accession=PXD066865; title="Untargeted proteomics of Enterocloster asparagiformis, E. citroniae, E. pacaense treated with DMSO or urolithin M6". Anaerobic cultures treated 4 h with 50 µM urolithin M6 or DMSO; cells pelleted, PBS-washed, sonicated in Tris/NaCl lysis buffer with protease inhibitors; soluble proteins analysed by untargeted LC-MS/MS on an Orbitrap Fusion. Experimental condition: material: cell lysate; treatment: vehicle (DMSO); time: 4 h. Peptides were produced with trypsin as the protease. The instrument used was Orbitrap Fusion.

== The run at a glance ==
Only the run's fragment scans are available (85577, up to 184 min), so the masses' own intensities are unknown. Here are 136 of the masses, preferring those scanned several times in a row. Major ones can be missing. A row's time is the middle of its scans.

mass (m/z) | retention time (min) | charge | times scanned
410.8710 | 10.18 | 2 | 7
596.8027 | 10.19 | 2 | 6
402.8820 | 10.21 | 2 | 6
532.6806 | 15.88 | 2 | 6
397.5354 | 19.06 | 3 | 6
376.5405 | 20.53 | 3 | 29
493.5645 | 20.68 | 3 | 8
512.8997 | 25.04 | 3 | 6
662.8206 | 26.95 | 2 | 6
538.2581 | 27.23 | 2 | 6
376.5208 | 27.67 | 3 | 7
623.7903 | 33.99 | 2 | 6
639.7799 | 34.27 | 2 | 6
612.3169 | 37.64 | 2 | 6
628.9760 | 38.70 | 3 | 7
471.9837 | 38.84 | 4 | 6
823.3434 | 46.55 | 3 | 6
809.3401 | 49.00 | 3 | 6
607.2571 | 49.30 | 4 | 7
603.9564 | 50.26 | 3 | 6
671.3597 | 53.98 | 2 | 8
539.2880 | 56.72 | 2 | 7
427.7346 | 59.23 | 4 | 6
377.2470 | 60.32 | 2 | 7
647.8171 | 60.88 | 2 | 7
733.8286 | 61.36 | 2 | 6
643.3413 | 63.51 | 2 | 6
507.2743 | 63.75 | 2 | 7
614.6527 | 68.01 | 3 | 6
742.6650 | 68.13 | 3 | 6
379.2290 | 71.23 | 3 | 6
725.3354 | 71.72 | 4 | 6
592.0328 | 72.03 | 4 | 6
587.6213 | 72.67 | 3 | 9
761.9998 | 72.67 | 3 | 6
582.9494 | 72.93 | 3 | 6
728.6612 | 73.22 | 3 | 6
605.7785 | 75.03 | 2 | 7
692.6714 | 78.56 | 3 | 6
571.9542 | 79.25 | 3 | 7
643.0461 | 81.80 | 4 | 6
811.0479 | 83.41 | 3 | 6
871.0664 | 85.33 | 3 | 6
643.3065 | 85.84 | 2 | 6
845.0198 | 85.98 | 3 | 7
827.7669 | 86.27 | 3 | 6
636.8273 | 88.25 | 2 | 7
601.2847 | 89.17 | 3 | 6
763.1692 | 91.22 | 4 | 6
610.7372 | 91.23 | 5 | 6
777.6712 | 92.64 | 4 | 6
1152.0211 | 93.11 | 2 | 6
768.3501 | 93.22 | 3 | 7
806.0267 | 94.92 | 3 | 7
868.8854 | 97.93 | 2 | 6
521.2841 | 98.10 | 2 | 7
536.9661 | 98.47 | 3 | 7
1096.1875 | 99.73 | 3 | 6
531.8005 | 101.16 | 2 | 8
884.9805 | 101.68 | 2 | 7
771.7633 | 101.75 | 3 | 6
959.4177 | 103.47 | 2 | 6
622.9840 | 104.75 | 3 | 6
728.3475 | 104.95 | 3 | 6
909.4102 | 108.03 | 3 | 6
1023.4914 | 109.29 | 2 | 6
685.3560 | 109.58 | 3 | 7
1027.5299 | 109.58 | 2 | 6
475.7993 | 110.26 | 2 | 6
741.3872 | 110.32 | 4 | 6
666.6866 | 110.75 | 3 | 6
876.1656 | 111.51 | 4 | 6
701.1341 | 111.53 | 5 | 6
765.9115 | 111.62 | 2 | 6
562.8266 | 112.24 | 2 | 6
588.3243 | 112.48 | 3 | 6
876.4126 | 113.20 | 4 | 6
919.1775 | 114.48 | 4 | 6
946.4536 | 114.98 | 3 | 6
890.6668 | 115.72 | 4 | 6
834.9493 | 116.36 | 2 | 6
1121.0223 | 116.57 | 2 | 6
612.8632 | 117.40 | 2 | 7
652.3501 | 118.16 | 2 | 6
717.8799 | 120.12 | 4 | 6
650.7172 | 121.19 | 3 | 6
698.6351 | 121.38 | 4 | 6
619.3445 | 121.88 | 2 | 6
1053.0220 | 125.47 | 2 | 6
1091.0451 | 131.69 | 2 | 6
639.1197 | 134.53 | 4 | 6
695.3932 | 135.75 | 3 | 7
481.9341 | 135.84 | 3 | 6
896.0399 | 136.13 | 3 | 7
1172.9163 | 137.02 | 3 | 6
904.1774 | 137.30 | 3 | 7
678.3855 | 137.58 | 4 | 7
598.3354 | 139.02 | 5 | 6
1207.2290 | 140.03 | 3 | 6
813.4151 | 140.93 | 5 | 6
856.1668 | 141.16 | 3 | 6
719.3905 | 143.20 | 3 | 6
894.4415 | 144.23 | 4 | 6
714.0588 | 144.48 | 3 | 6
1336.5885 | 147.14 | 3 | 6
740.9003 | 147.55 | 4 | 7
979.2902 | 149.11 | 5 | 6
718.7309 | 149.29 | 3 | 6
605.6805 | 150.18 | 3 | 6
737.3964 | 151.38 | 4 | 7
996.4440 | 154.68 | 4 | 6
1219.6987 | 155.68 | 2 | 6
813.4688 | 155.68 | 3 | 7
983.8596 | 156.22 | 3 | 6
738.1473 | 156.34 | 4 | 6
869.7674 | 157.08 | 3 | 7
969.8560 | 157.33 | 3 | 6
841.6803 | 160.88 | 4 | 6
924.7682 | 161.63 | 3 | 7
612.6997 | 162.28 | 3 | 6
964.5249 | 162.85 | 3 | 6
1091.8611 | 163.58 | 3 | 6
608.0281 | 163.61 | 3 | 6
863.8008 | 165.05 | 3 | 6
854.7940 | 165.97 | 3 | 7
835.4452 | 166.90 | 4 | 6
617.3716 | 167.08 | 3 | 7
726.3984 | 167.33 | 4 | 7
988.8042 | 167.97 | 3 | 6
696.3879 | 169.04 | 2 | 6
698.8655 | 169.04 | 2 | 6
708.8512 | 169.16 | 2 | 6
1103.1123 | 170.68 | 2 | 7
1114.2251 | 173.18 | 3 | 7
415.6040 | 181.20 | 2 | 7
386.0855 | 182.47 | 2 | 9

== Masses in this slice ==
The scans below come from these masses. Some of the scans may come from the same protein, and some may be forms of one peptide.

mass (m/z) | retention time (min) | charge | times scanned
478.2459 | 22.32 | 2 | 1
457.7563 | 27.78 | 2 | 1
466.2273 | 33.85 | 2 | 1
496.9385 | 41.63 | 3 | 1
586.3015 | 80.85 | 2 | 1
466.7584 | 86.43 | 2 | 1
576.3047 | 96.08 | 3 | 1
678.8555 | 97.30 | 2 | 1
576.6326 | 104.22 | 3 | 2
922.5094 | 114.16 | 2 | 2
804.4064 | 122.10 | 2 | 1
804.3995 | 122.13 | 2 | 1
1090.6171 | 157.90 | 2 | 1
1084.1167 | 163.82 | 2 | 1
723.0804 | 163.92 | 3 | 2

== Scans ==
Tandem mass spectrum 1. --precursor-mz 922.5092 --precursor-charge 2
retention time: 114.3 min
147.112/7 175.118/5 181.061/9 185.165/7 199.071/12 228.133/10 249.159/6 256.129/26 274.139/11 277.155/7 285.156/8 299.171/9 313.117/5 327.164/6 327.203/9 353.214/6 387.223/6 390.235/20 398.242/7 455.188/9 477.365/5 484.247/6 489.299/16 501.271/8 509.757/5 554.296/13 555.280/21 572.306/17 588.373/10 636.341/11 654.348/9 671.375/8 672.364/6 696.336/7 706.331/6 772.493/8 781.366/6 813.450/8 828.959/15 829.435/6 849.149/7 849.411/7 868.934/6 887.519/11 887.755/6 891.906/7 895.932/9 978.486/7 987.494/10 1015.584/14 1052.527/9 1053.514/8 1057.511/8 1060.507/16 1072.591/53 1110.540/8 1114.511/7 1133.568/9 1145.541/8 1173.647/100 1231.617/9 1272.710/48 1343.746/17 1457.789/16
Identified fragments: 147.112 is y1, 390.235 is y4, 489.299 is y5, 588.373 is y6, 772.493 is y8, 887.519 is y9, 1015.584 is y10, 1072.591 is y11, 1173.647 is y12, 1272.710 is y13, 1343.746 is y14, 1457.789 is y15, 274.139 is b3, 387.223 is b4, 501.271 is b5, 572.306 is b6, 671.375 is b7, 829.435 is b9, 256.129 is b3-18, 484.247 is b5-17, 554.296 is b6-18, 555.280 is b6-17, 654.348 is b7-17, 228.133 is int. LN, 285.156 is int. NAV, 299.171 is int. LNA, 327.203 is int. VLN, 398.242 is int. VLNA
Putative peptide: SSVLNAVTGQDLAVVSGVK
Certainty: high

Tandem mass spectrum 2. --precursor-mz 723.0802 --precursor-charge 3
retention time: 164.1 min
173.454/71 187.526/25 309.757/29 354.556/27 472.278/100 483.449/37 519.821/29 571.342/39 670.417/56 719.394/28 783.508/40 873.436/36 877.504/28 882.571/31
Identified fragments: 472.278 is y4, 571.342 is y5, 670.417 is y6, 783.508 is y7, 882.571 is y8
Putative peptide: IVGDLLEPSDFVVLVVPIDK
Certainty: fairly high

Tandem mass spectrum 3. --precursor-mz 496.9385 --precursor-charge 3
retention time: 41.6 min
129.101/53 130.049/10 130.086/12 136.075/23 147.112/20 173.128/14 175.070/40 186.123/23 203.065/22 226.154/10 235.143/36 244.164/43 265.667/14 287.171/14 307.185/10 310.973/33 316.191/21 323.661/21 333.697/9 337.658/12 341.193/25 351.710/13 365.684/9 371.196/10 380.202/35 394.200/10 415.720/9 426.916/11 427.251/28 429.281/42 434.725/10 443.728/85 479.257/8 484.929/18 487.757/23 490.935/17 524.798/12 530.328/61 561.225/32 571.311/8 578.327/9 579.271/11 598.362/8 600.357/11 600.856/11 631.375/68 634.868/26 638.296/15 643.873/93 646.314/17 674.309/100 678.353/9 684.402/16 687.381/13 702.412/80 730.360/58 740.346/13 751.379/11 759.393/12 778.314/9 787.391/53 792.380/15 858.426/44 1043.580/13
Identified fragments: 147.112 is y1, 244.164 is y2, 429.281 is y4, 530.328 is y5, 265.667 is y5^2+, 631.375 is y6, 316.191 is y6^2+, 702.412 is y7, 351.710 is y7^2+, 600.357 is y11^2+, 643.873 is y12^2+, 203.065 is b2, 561.225 is b5, 674.309 is b6, 337.658 is b6^2+, 787.391 is b7, 394.200 is b7^2+, 858.426 is b8, 129.101 is y1-18, 130.086 is y1-17, 226.154 is y2-18, 307.185 is y6-18^2+, 684.402 is y7-18, 634.868 is y12-18^2+, 175.070 is a2, 646.314 is a6, 759.393 is a7, 490.935 is parent-18^3+, 186.123 is int. GK, 287.171 is int. TGK, 600.856 is y11^2+ 13C
Putative peptide: DSSDRLIATTGKPK
Certainty: high

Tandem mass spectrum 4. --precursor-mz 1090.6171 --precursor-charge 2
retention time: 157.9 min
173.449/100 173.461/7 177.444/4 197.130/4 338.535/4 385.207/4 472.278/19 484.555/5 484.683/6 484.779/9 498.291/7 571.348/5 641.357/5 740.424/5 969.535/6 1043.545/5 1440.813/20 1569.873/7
Identified fragments: 472.278 is y4, 571.348 is y5, 1440.813 is y13, 1569.873 is y14, 385.207 is b4, 498.291 is b5, 740.424 is b7
Putative peptide: IVGDLLEPQDFAVLVVPIDK
Certainty: fairly high

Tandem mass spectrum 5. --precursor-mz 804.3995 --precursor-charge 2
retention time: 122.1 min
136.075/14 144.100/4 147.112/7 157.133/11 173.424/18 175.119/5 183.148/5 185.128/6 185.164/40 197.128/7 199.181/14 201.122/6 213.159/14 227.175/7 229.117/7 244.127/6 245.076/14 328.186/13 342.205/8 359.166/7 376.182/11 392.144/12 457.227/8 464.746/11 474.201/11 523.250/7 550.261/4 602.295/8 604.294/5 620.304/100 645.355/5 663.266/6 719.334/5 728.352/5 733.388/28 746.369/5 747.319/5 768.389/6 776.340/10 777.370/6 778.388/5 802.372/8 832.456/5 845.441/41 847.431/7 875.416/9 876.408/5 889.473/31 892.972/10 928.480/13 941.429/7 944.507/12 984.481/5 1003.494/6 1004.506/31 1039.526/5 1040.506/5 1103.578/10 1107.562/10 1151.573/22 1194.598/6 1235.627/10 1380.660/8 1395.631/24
Identified fragments: 147.112 is y1, 376.182 is y3, 523.250 is y4, 620.304 is y5, 733.388 is y6, 832.456 is y7, 889.473 is y8, 1004.506 is y9, 1151.573 is y10, 1395.631 is y12, 213.159 is b2, 328.186 is b3, 457.227 is b4, 604.294 is b5, 776.340 is b7, 875.416 is b8, 244.127 is y2-18, 602.295 is y5-18, 185.164 is a2, 201.122 is int. ID-28, 229.117 is int. ID, 245.076 is int. DE, 392.144 is int. DEF, 474.201 is int. PFND
Putative peptide: VIDEFDGVLPFNDK
Certainty: high

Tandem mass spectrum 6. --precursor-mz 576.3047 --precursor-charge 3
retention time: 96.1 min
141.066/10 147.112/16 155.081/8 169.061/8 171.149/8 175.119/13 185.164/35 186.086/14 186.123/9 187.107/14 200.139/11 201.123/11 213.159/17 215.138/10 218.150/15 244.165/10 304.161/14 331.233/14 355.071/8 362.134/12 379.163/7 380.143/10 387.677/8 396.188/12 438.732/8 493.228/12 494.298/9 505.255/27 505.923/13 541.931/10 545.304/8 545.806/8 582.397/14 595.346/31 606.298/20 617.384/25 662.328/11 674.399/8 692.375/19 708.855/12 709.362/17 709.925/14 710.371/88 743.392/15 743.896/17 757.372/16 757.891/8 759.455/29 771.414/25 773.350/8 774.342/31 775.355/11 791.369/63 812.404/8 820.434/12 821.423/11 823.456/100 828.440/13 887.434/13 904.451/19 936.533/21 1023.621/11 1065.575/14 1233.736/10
Identified fragments: 147.112 is y1, 218.150 is y2, 331.233 is y3, 494.298 is y4, 595.346 is y5, 710.371 is y6, 823.456 is y7, 936.533 is y8, 1065.575 is y9, 771.414 is y13^2+, 828.440 is y14^2+, 186.086 is b2, 662.328 is b6, 791.369 is b7, 396.188 is b7^2+, 904.451 is b8, 200.139 is y2-18, 201.123 is y2-17, 169.061 is b2-17, 773.350 is b7-18, 774.342 is b7-17, 387.677 is b7-17^2+, 186.123 is int. GK, 362.134 is int. DTY-18, 380.143 is int. DTY, 493.228 is int. LDTY
Putative peptide: ANGKYQEILDTYIAK
Certainty: high

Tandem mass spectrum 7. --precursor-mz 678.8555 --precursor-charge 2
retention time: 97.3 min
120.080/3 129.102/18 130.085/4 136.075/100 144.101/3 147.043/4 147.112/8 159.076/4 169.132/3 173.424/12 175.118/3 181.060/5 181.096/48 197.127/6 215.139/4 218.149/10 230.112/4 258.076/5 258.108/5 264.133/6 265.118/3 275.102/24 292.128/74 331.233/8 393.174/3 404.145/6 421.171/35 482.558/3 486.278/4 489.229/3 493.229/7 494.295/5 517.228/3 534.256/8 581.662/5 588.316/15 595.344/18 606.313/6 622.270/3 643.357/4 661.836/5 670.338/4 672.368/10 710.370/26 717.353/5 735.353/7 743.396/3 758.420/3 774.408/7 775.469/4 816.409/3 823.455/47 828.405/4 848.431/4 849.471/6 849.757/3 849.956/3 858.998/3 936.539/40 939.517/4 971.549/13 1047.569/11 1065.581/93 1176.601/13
Compared with scan 6, the neutral mass is about 370.20 Da lighter. Recurring here: that scan's y2, y3, y4, y5, y6, y7, y8 and y9. Shifted by that mass: that scan's b6 to 292.128 (b2 here), b7 to 421.171 (b3 here), b8 to 534.256 (b4 here).
Identified fragments: 147.112 is y1, 218.149 is y2, 331.233 is y3, 494.295 is y4, 595.344 is y5, 710.370 is y6, 823.455 is y7, 936.539 is y8, 1065.581 is y9, 292.128 is b2, 421.171 is b3, 534.256 is b4, 129.102 is y1-18, 130.085 is y1-17, 1047.569 is y9-18, 588.316 is y10-18^2+, 275.102 is b2-17, 404.145 is b3-17, 517.228 is b4-17, 264.133 is a2, 393.174 is a3, 670.338 is parent-17^2+, 230.112 is int. QE-28, 258.108 is int. QE, 265.118 is int. TY, 493.229 is int. LDTY, 136.075 is Imm-Y
Putative peptide: YQEILDTYIAK
Certainty: high

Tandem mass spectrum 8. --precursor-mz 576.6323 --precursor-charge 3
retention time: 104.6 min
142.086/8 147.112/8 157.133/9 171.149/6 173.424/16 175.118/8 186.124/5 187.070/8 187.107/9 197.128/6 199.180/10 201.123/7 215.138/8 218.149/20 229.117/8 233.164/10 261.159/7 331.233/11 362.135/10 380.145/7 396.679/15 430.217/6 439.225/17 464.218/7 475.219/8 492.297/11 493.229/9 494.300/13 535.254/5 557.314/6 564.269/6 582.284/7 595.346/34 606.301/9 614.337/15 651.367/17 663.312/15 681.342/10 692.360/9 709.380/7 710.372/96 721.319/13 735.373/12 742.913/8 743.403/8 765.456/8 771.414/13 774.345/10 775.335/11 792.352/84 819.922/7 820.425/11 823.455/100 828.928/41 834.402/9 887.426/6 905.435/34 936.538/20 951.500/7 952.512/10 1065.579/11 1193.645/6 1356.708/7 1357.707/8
Against scan 6, the neutral mass is about 0.98 Da heavier. Recurring here: that scan's y3, y4, y5, y6, y7, y8, y9 and y13^2+. Shifted by that mass, divided by the ion's charge: that scan's b2 to 187.070, b6 to 663.312, b7 to 792.352, b7^2+ to 396.679, b8 to 905.435.
Identified fragments: 147.112 is y1, 218.149 is y2, 331.233 is y3, 494.300 is y4, 595.346 is y5, 710.372 is y6, 823.455 is y7, 936.538 is y8, 1065.579 is y9, 1193.645 is y10, 1356.708 is y11, 742.913 is y12^2+, 771.414 is y13^2+, 828.928 is y14^2+, 187.070 is b2, 535.254 is b5, 663.312 is b6, 792.352 is b7, 396.679 is b7^2+, 905.435 is b8, 201.123 is y2-17, 692.360 is y6-18, 819.922 is y14-18^2+, 820.425 is y14-17^2+, 774.345 is b7-18, 775.335 is b7-17, 887.426 is b8-18, 186.124 is int. GK, 229.117 is int. LD, 362.135 is int. DTY-18, 380.145 is int. DTY, 493.229 is int. LDTY, 1357.707 is y11 13C
Putative peptide: AN[Deamidated]GKYQEILDTYIAK
Certainty: high

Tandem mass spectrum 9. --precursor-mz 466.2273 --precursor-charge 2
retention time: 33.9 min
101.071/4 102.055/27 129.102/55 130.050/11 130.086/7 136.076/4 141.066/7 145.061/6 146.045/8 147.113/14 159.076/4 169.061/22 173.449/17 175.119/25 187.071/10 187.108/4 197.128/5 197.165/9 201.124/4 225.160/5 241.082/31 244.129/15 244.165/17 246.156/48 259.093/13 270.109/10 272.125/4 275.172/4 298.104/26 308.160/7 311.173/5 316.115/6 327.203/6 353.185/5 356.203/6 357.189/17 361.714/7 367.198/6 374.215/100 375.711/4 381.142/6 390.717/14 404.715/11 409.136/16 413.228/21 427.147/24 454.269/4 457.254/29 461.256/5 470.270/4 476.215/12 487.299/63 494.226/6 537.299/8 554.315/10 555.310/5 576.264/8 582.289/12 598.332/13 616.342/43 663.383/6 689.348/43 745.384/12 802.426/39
Identified fragments: 175.119 is y1, 246.156 is y2, 374.215 is y3, 487.299 is y4, 616.342 is y5, 745.384 is y6, 187.071 is b2, 316.115 is b3, 356.203 is y3-18, 357.189 is y3-17, 470.270 is y4-17, 598.332 is y5-18, 169.061 is b2-18, 298.104 is b3-18, 427.147 is b4-18, 102.055 is a1, 159.076 is a2, 241.082 is int. EE-18, 259.093 is int. EE, 101.071 is Imm-Q
Putative peptide: EGEEIQAR
Certainty: high

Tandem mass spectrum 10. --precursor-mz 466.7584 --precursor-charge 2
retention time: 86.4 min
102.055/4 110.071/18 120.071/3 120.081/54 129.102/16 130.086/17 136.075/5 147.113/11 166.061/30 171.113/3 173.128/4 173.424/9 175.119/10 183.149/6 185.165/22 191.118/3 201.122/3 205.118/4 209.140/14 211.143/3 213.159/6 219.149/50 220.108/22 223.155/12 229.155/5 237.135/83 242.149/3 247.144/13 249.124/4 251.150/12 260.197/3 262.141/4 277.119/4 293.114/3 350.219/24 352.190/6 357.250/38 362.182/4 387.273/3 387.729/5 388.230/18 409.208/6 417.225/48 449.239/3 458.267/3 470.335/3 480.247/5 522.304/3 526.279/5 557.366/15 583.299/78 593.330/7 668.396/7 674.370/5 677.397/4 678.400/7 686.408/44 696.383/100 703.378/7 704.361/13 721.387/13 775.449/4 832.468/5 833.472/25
Identified fragments: 175.119 is y1, 526.279 is y4, 583.299 is y5, 696.383 is y6, 417.225 is y7^2+, 237.135 is b2, 350.219 is b3, 362.182 is y3-17, 209.140 is a2, 171.113 is int. IG, 223.155 is int. HI-28, 251.150 is int. HI, 110.071 is Imm-H, 120.081 is Imm-F
Putative peptide: VHIGFFGR
Certainty: high
Apparently also in the isolation window: VFESLPIK, 2+, precursor 466.78. Ions: 147.113 is y1, 247.144 is b2, 260.197 is y2, 357.250 is y3, 470.335 is y4, 557.366 is y5, 686.408 is y6, 833.472 is y7

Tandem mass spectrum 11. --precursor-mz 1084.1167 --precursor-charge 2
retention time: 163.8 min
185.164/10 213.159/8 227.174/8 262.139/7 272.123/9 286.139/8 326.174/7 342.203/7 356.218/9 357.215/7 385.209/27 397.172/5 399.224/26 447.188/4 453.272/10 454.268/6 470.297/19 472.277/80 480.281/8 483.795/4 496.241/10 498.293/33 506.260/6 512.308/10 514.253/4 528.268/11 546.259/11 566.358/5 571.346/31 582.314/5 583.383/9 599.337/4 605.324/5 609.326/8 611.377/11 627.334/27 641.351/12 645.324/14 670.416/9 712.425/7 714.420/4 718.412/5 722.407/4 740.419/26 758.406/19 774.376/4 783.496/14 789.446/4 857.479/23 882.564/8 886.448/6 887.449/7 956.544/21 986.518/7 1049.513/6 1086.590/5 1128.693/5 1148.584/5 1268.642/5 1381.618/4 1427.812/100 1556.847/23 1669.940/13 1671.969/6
The same neutral mass as scan 2, in a different charge state and at about the same time. Recurring here: scan 2's y4, y5, y6, y7 and y8.
Identified fragments: 262.139 is y2, 472.277 is y4, 571.346 is y5, 670.416 is y6, 783.496 is y7, 882.564 is y8, 1128.693 is y10, 1427.812 is y13, 1556.847 is y14, 1669.940 is y15, 213.159 is b2, 385.209 is b4, 498.293 is b5, 611.377 is b6, 740.419 is b7, 357.215 is y3-18, 454.268 is y4-18, 480.281 is b5-18, 722.407 is b7-18, 185.164 is a2, 470.297 is a5, 583.383 is a6, 712.425 is a7, 227.174 is int. LL, 272.123 is int. VGD, 286.139 is int. GDL, 326.174 is int. PID, 342.203 is int. DLL, 356.218 is int. LLE, 399.224 is int. GDLL, 447.188 is int. PSDF, 453.272 is int. LLEP, 546.259 is int. PSDFV, 645.324 is int. PSDFVV
Putative peptide: IVGDLLEPSDFVVLVVPIDK
Certainty: high
Apparently also in the isolation window: KADDLTELYVIDYTNLNESDFALVNTSGK, 3+, precursor 1083.53. Ions: 506.260 is y5, 605.324 is y6, 718.412 is y7, 789.446 is y8, 886.448 is b8, 1049.513 is b9, 1148.584 is b10

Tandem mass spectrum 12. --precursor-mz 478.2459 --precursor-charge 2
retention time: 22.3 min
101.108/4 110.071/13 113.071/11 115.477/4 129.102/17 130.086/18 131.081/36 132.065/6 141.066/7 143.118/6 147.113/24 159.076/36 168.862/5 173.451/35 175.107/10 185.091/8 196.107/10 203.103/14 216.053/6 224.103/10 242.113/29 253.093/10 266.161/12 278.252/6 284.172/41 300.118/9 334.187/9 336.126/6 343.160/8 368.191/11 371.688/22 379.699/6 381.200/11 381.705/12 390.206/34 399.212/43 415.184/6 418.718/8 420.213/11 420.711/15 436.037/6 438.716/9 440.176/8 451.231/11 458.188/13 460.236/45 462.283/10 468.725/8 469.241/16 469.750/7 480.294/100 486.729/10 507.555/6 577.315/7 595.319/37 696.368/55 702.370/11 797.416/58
Identified fragments: 147.113 is y1, 284.172 is y2, 480.294 is y4, 595.319 is y5, 696.368 is y6, 797.416 is y7, 399.212 is y7^2+, 159.076 is b2, 129.102 is y1-18, 130.086 is y1-17, 266.161 is y2-18, 462.283 is y4-18, 577.315 is y5-18, 390.206 is y7-18^2+, 141.066 is b2-18, 242.113 is b3-18, 343.160 is b4-18, 458.188 is b5-18, 131.081 is a2, 469.241 is parent-18^2+, 175.107 is int. TT-28, 185.091 is int. TT-18, 203.103 is int. TT, 334.187 is int. PVH, 415.184 is int. TTDP, 101.108 is Imm-K, 110.071 is Imm-H
Putative peptide: GTTTDPVHK
Certainty: high

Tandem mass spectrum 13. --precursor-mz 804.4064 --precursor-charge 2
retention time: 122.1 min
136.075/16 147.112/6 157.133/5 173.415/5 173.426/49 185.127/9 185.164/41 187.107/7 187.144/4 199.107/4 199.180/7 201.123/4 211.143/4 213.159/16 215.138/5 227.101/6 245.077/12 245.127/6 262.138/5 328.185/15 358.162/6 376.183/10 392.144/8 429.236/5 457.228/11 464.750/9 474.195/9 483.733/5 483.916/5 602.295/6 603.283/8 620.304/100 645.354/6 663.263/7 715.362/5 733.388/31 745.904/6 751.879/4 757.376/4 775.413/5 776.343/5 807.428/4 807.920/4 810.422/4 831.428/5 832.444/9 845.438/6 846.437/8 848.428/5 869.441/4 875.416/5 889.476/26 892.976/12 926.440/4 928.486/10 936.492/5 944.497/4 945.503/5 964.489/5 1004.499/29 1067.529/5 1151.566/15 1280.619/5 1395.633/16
Same precursor as scan 5 and at about the same time. The peaks in common include that scan's y3, y5, y6, y7, y8, y9, y10 and y12.
Identified fragments: 147.112 is y1, 262.138 is y2, 376.183 is y3, 620.304 is y5, 733.388 is y6, 832.444 is y7, 889.476 is y8, 1004.499 is y9, 1151.566 is y10, 1280.619 is y11, 1395.633 is y12, 213.159 is b2, 328.185 is b3, 457.228 is b4, 776.343 is b7, 875.416 is b8, 602.295 is y5-18, 603.283 is y5-17, 1067.529 is b10-18, 185.164 is a2, 429.236 is a4, 211.143 is int. LP, 245.077 is int. DE, 245.127 is int. PF, 358.162 is int. IDE, 392.144 is int. DEF, 474.195 is int. PFND
Putative peptide: VIDEFDGVLPFNDK
Certainty: fairly high

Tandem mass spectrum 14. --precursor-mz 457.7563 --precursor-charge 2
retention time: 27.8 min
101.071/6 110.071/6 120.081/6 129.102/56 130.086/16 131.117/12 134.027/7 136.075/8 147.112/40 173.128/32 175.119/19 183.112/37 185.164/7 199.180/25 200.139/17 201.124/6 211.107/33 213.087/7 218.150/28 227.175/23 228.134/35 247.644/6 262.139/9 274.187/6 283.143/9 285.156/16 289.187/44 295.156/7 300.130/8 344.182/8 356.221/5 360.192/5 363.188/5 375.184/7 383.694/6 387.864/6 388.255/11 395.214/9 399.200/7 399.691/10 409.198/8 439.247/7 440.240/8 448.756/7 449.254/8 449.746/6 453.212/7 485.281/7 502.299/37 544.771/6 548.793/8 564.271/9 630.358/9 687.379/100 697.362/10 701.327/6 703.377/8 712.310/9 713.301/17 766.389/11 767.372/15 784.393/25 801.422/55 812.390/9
Identified fragments: 147.112 is y1, 218.150 is y2, 289.187 is y3, 388.255 is y4, 502.299 is y5, 630.358 is y6, 687.379 is y7, 801.422 is y8, 228.134 is b2, 285.156 is b3, 697.362 is b7, 129.102 is y1-18, 130.086 is y1-17, 201.124 is y2-17, 784.393 is y8-17, 211.107 is b2-17, 200.139 is a2, 300.130 is int. NGQ, 399.200 is int. GQNV, 101.071 is Imm-Q
Putative peptide: LNGQNVAAK
Certainty: high

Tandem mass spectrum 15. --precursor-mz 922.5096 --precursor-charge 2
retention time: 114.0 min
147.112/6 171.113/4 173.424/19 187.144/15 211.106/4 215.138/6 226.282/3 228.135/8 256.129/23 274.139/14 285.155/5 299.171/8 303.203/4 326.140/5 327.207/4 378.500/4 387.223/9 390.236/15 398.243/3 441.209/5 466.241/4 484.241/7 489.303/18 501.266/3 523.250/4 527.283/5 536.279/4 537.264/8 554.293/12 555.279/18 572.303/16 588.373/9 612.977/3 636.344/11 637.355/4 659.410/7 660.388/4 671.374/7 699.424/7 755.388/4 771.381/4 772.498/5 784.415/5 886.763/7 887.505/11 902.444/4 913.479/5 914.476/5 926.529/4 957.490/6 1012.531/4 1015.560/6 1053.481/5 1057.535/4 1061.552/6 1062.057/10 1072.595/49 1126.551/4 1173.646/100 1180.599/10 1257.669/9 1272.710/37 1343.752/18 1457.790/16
The same precursor as scan 1 and at about the same time. The peaks in common include that scan's y6, y8, y9, y11, y12, y13, y14 and y15.
Identified fragments: 147.112 is y1, 303.203 is y3, 390.236 is y4, 489.303 is y5, 588.373 is y6, 659.410 is y7, 772.498 is y8, 887.505 is y9, 1072.595 is y11, 1173.646 is y12, 1272.710 is y13, 1343.752 is y14, 1457.790 is y15, 274.139 is b3, 387.223 is b4, 501.266 is b5, 572.303 is b6, 671.374 is b7, 957.490 is b10, 256.129 is b3-18, 484.241 is b5-17, 554.293 is b6-18, 555.279 is b6-17, 755.388 is b8-17, 171.113 is int. AV, 228.135 is int. LN, 285.155 is int. NAV, 299.171 is int. LNA
Putative peptide: SSVLNAVTGQDLAVVSGVK
Certainty: high

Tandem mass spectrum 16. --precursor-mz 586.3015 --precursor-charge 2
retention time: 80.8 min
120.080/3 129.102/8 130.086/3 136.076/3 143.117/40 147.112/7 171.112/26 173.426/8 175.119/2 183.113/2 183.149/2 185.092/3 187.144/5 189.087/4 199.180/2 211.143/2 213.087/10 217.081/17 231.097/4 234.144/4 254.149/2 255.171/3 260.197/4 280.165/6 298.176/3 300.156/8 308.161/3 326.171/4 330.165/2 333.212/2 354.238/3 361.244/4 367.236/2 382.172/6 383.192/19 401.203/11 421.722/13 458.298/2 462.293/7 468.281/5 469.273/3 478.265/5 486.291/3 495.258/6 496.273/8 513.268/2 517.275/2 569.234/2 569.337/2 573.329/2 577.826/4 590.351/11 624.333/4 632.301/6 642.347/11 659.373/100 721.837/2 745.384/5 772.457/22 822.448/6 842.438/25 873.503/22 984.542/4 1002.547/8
Identified fragments: 175.119 is y1, 517.275 is y4, 632.301 is y5, 745.384 is y6, 842.438 is y7, 421.722 is y7^2+, 478.265 is y8^2+, 217.081 is b2, 330.165 is b3, 189.087 is a2
Putative peptide: SELPLDDNIR
Certainty: fairly high

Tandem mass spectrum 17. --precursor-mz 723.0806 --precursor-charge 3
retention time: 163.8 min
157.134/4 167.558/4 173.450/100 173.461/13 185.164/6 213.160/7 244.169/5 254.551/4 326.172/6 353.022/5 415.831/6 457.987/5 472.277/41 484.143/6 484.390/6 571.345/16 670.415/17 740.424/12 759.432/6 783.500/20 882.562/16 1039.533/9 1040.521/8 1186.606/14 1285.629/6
The same neutral mass as scan 11, at another charge and at about the same time. Recurring here: that scan's b2, b7, y4, y5, y6, y7 and y8.
Identified fragments: 472.277 is y4, 571.345 is y5, 670.415 is y6, 783.500 is y7, 882.562 is y8, 213.160 is b2, 740.424 is b7, 1039.533 is b10, 1186.606 is b11, 185.164 is a2, 326.172 is int. PID
Putative peptide: IVGDLLEPSDFVVLVVPIDK
Certainty: fairly high

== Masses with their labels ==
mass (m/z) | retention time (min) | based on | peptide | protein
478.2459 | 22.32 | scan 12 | GTTTDPVHK | GTPase (A0ABV1DJE9)
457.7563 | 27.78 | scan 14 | LNGQNVAAK | ABC transporter, substrate-binding protein, family 3 (C0D0B4)
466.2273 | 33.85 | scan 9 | EGEEIQAR | S1 motif domain-containing protein (C0D026)
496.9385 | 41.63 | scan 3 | DSSDRLIATTGKPK | S1 motif domain-containing protein (C0D026)
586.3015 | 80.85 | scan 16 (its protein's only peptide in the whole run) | SELPLDDNIR | pyrG (rests on one peptide)
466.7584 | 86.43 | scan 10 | VHIGFFGR | GTPase (A0ABV1DJE9)
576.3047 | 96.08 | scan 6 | ANGKYQEILDTYIAK | ABC transporter, substrate-binding protein, family 3 (C0D0B4)
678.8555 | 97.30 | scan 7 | YQEILDTYIAK | ABC transporter, substrate-binding protein, family 3 (C0D0B4)
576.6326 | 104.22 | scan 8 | AN[Deamidated]GKYQEILDTYIAK | ABC transporter, substrate-binding protein, family 3 (C0D0B4)
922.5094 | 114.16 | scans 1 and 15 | SSVLNAVTGQDLAVVSGVK | GTPase (A0ABV1DJE9)
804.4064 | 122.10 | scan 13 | VIDEFDGVLPFNDK | S1 motif domain-containing protein (C0D026)
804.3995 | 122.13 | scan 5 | VIDEFDGVLPFNDK | S1 motif domain-containing protein (C0D026)
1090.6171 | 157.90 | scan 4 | IVGDLLEPQDFAVLVVPIDK | a variant or close relative of GTPase (A0ABV1DJE9)
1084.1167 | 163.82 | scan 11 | IVGDLLEPSDFVVLVVPIDK | GTPase (A0ABV1DJE9)
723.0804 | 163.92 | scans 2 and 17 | IVGDLLEPSDFVVLVVPIDK | GTPase (A0ABV1DJE9)

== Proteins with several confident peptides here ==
- Scans 1, 2, 4, 10, 11, 12, 15 and 17: 5 peptides of GTPase (WMQ36_30410, A0ABV1DJE9, Enterocloster hominis) or of its close relatives.
- Scans 3, 5, 9 and 13: 3 peptides of S1 motif domain-containing protein (CLOSTASPAR_02607, C0D026, [Clostridium] asparagiforme). These scans cover residues 56-69, 185-192 and 224-237 of its 277 residues.
- Scans 6, 7, 8 and 14: 3 peptides of ABC transporter, substrate-binding protein, family 3 (CLOSTASPAR_02697, C0D0B4, [Clostridium] asparagiforme). These scans cover residues 122-130 and 225-239 of its 239 residues.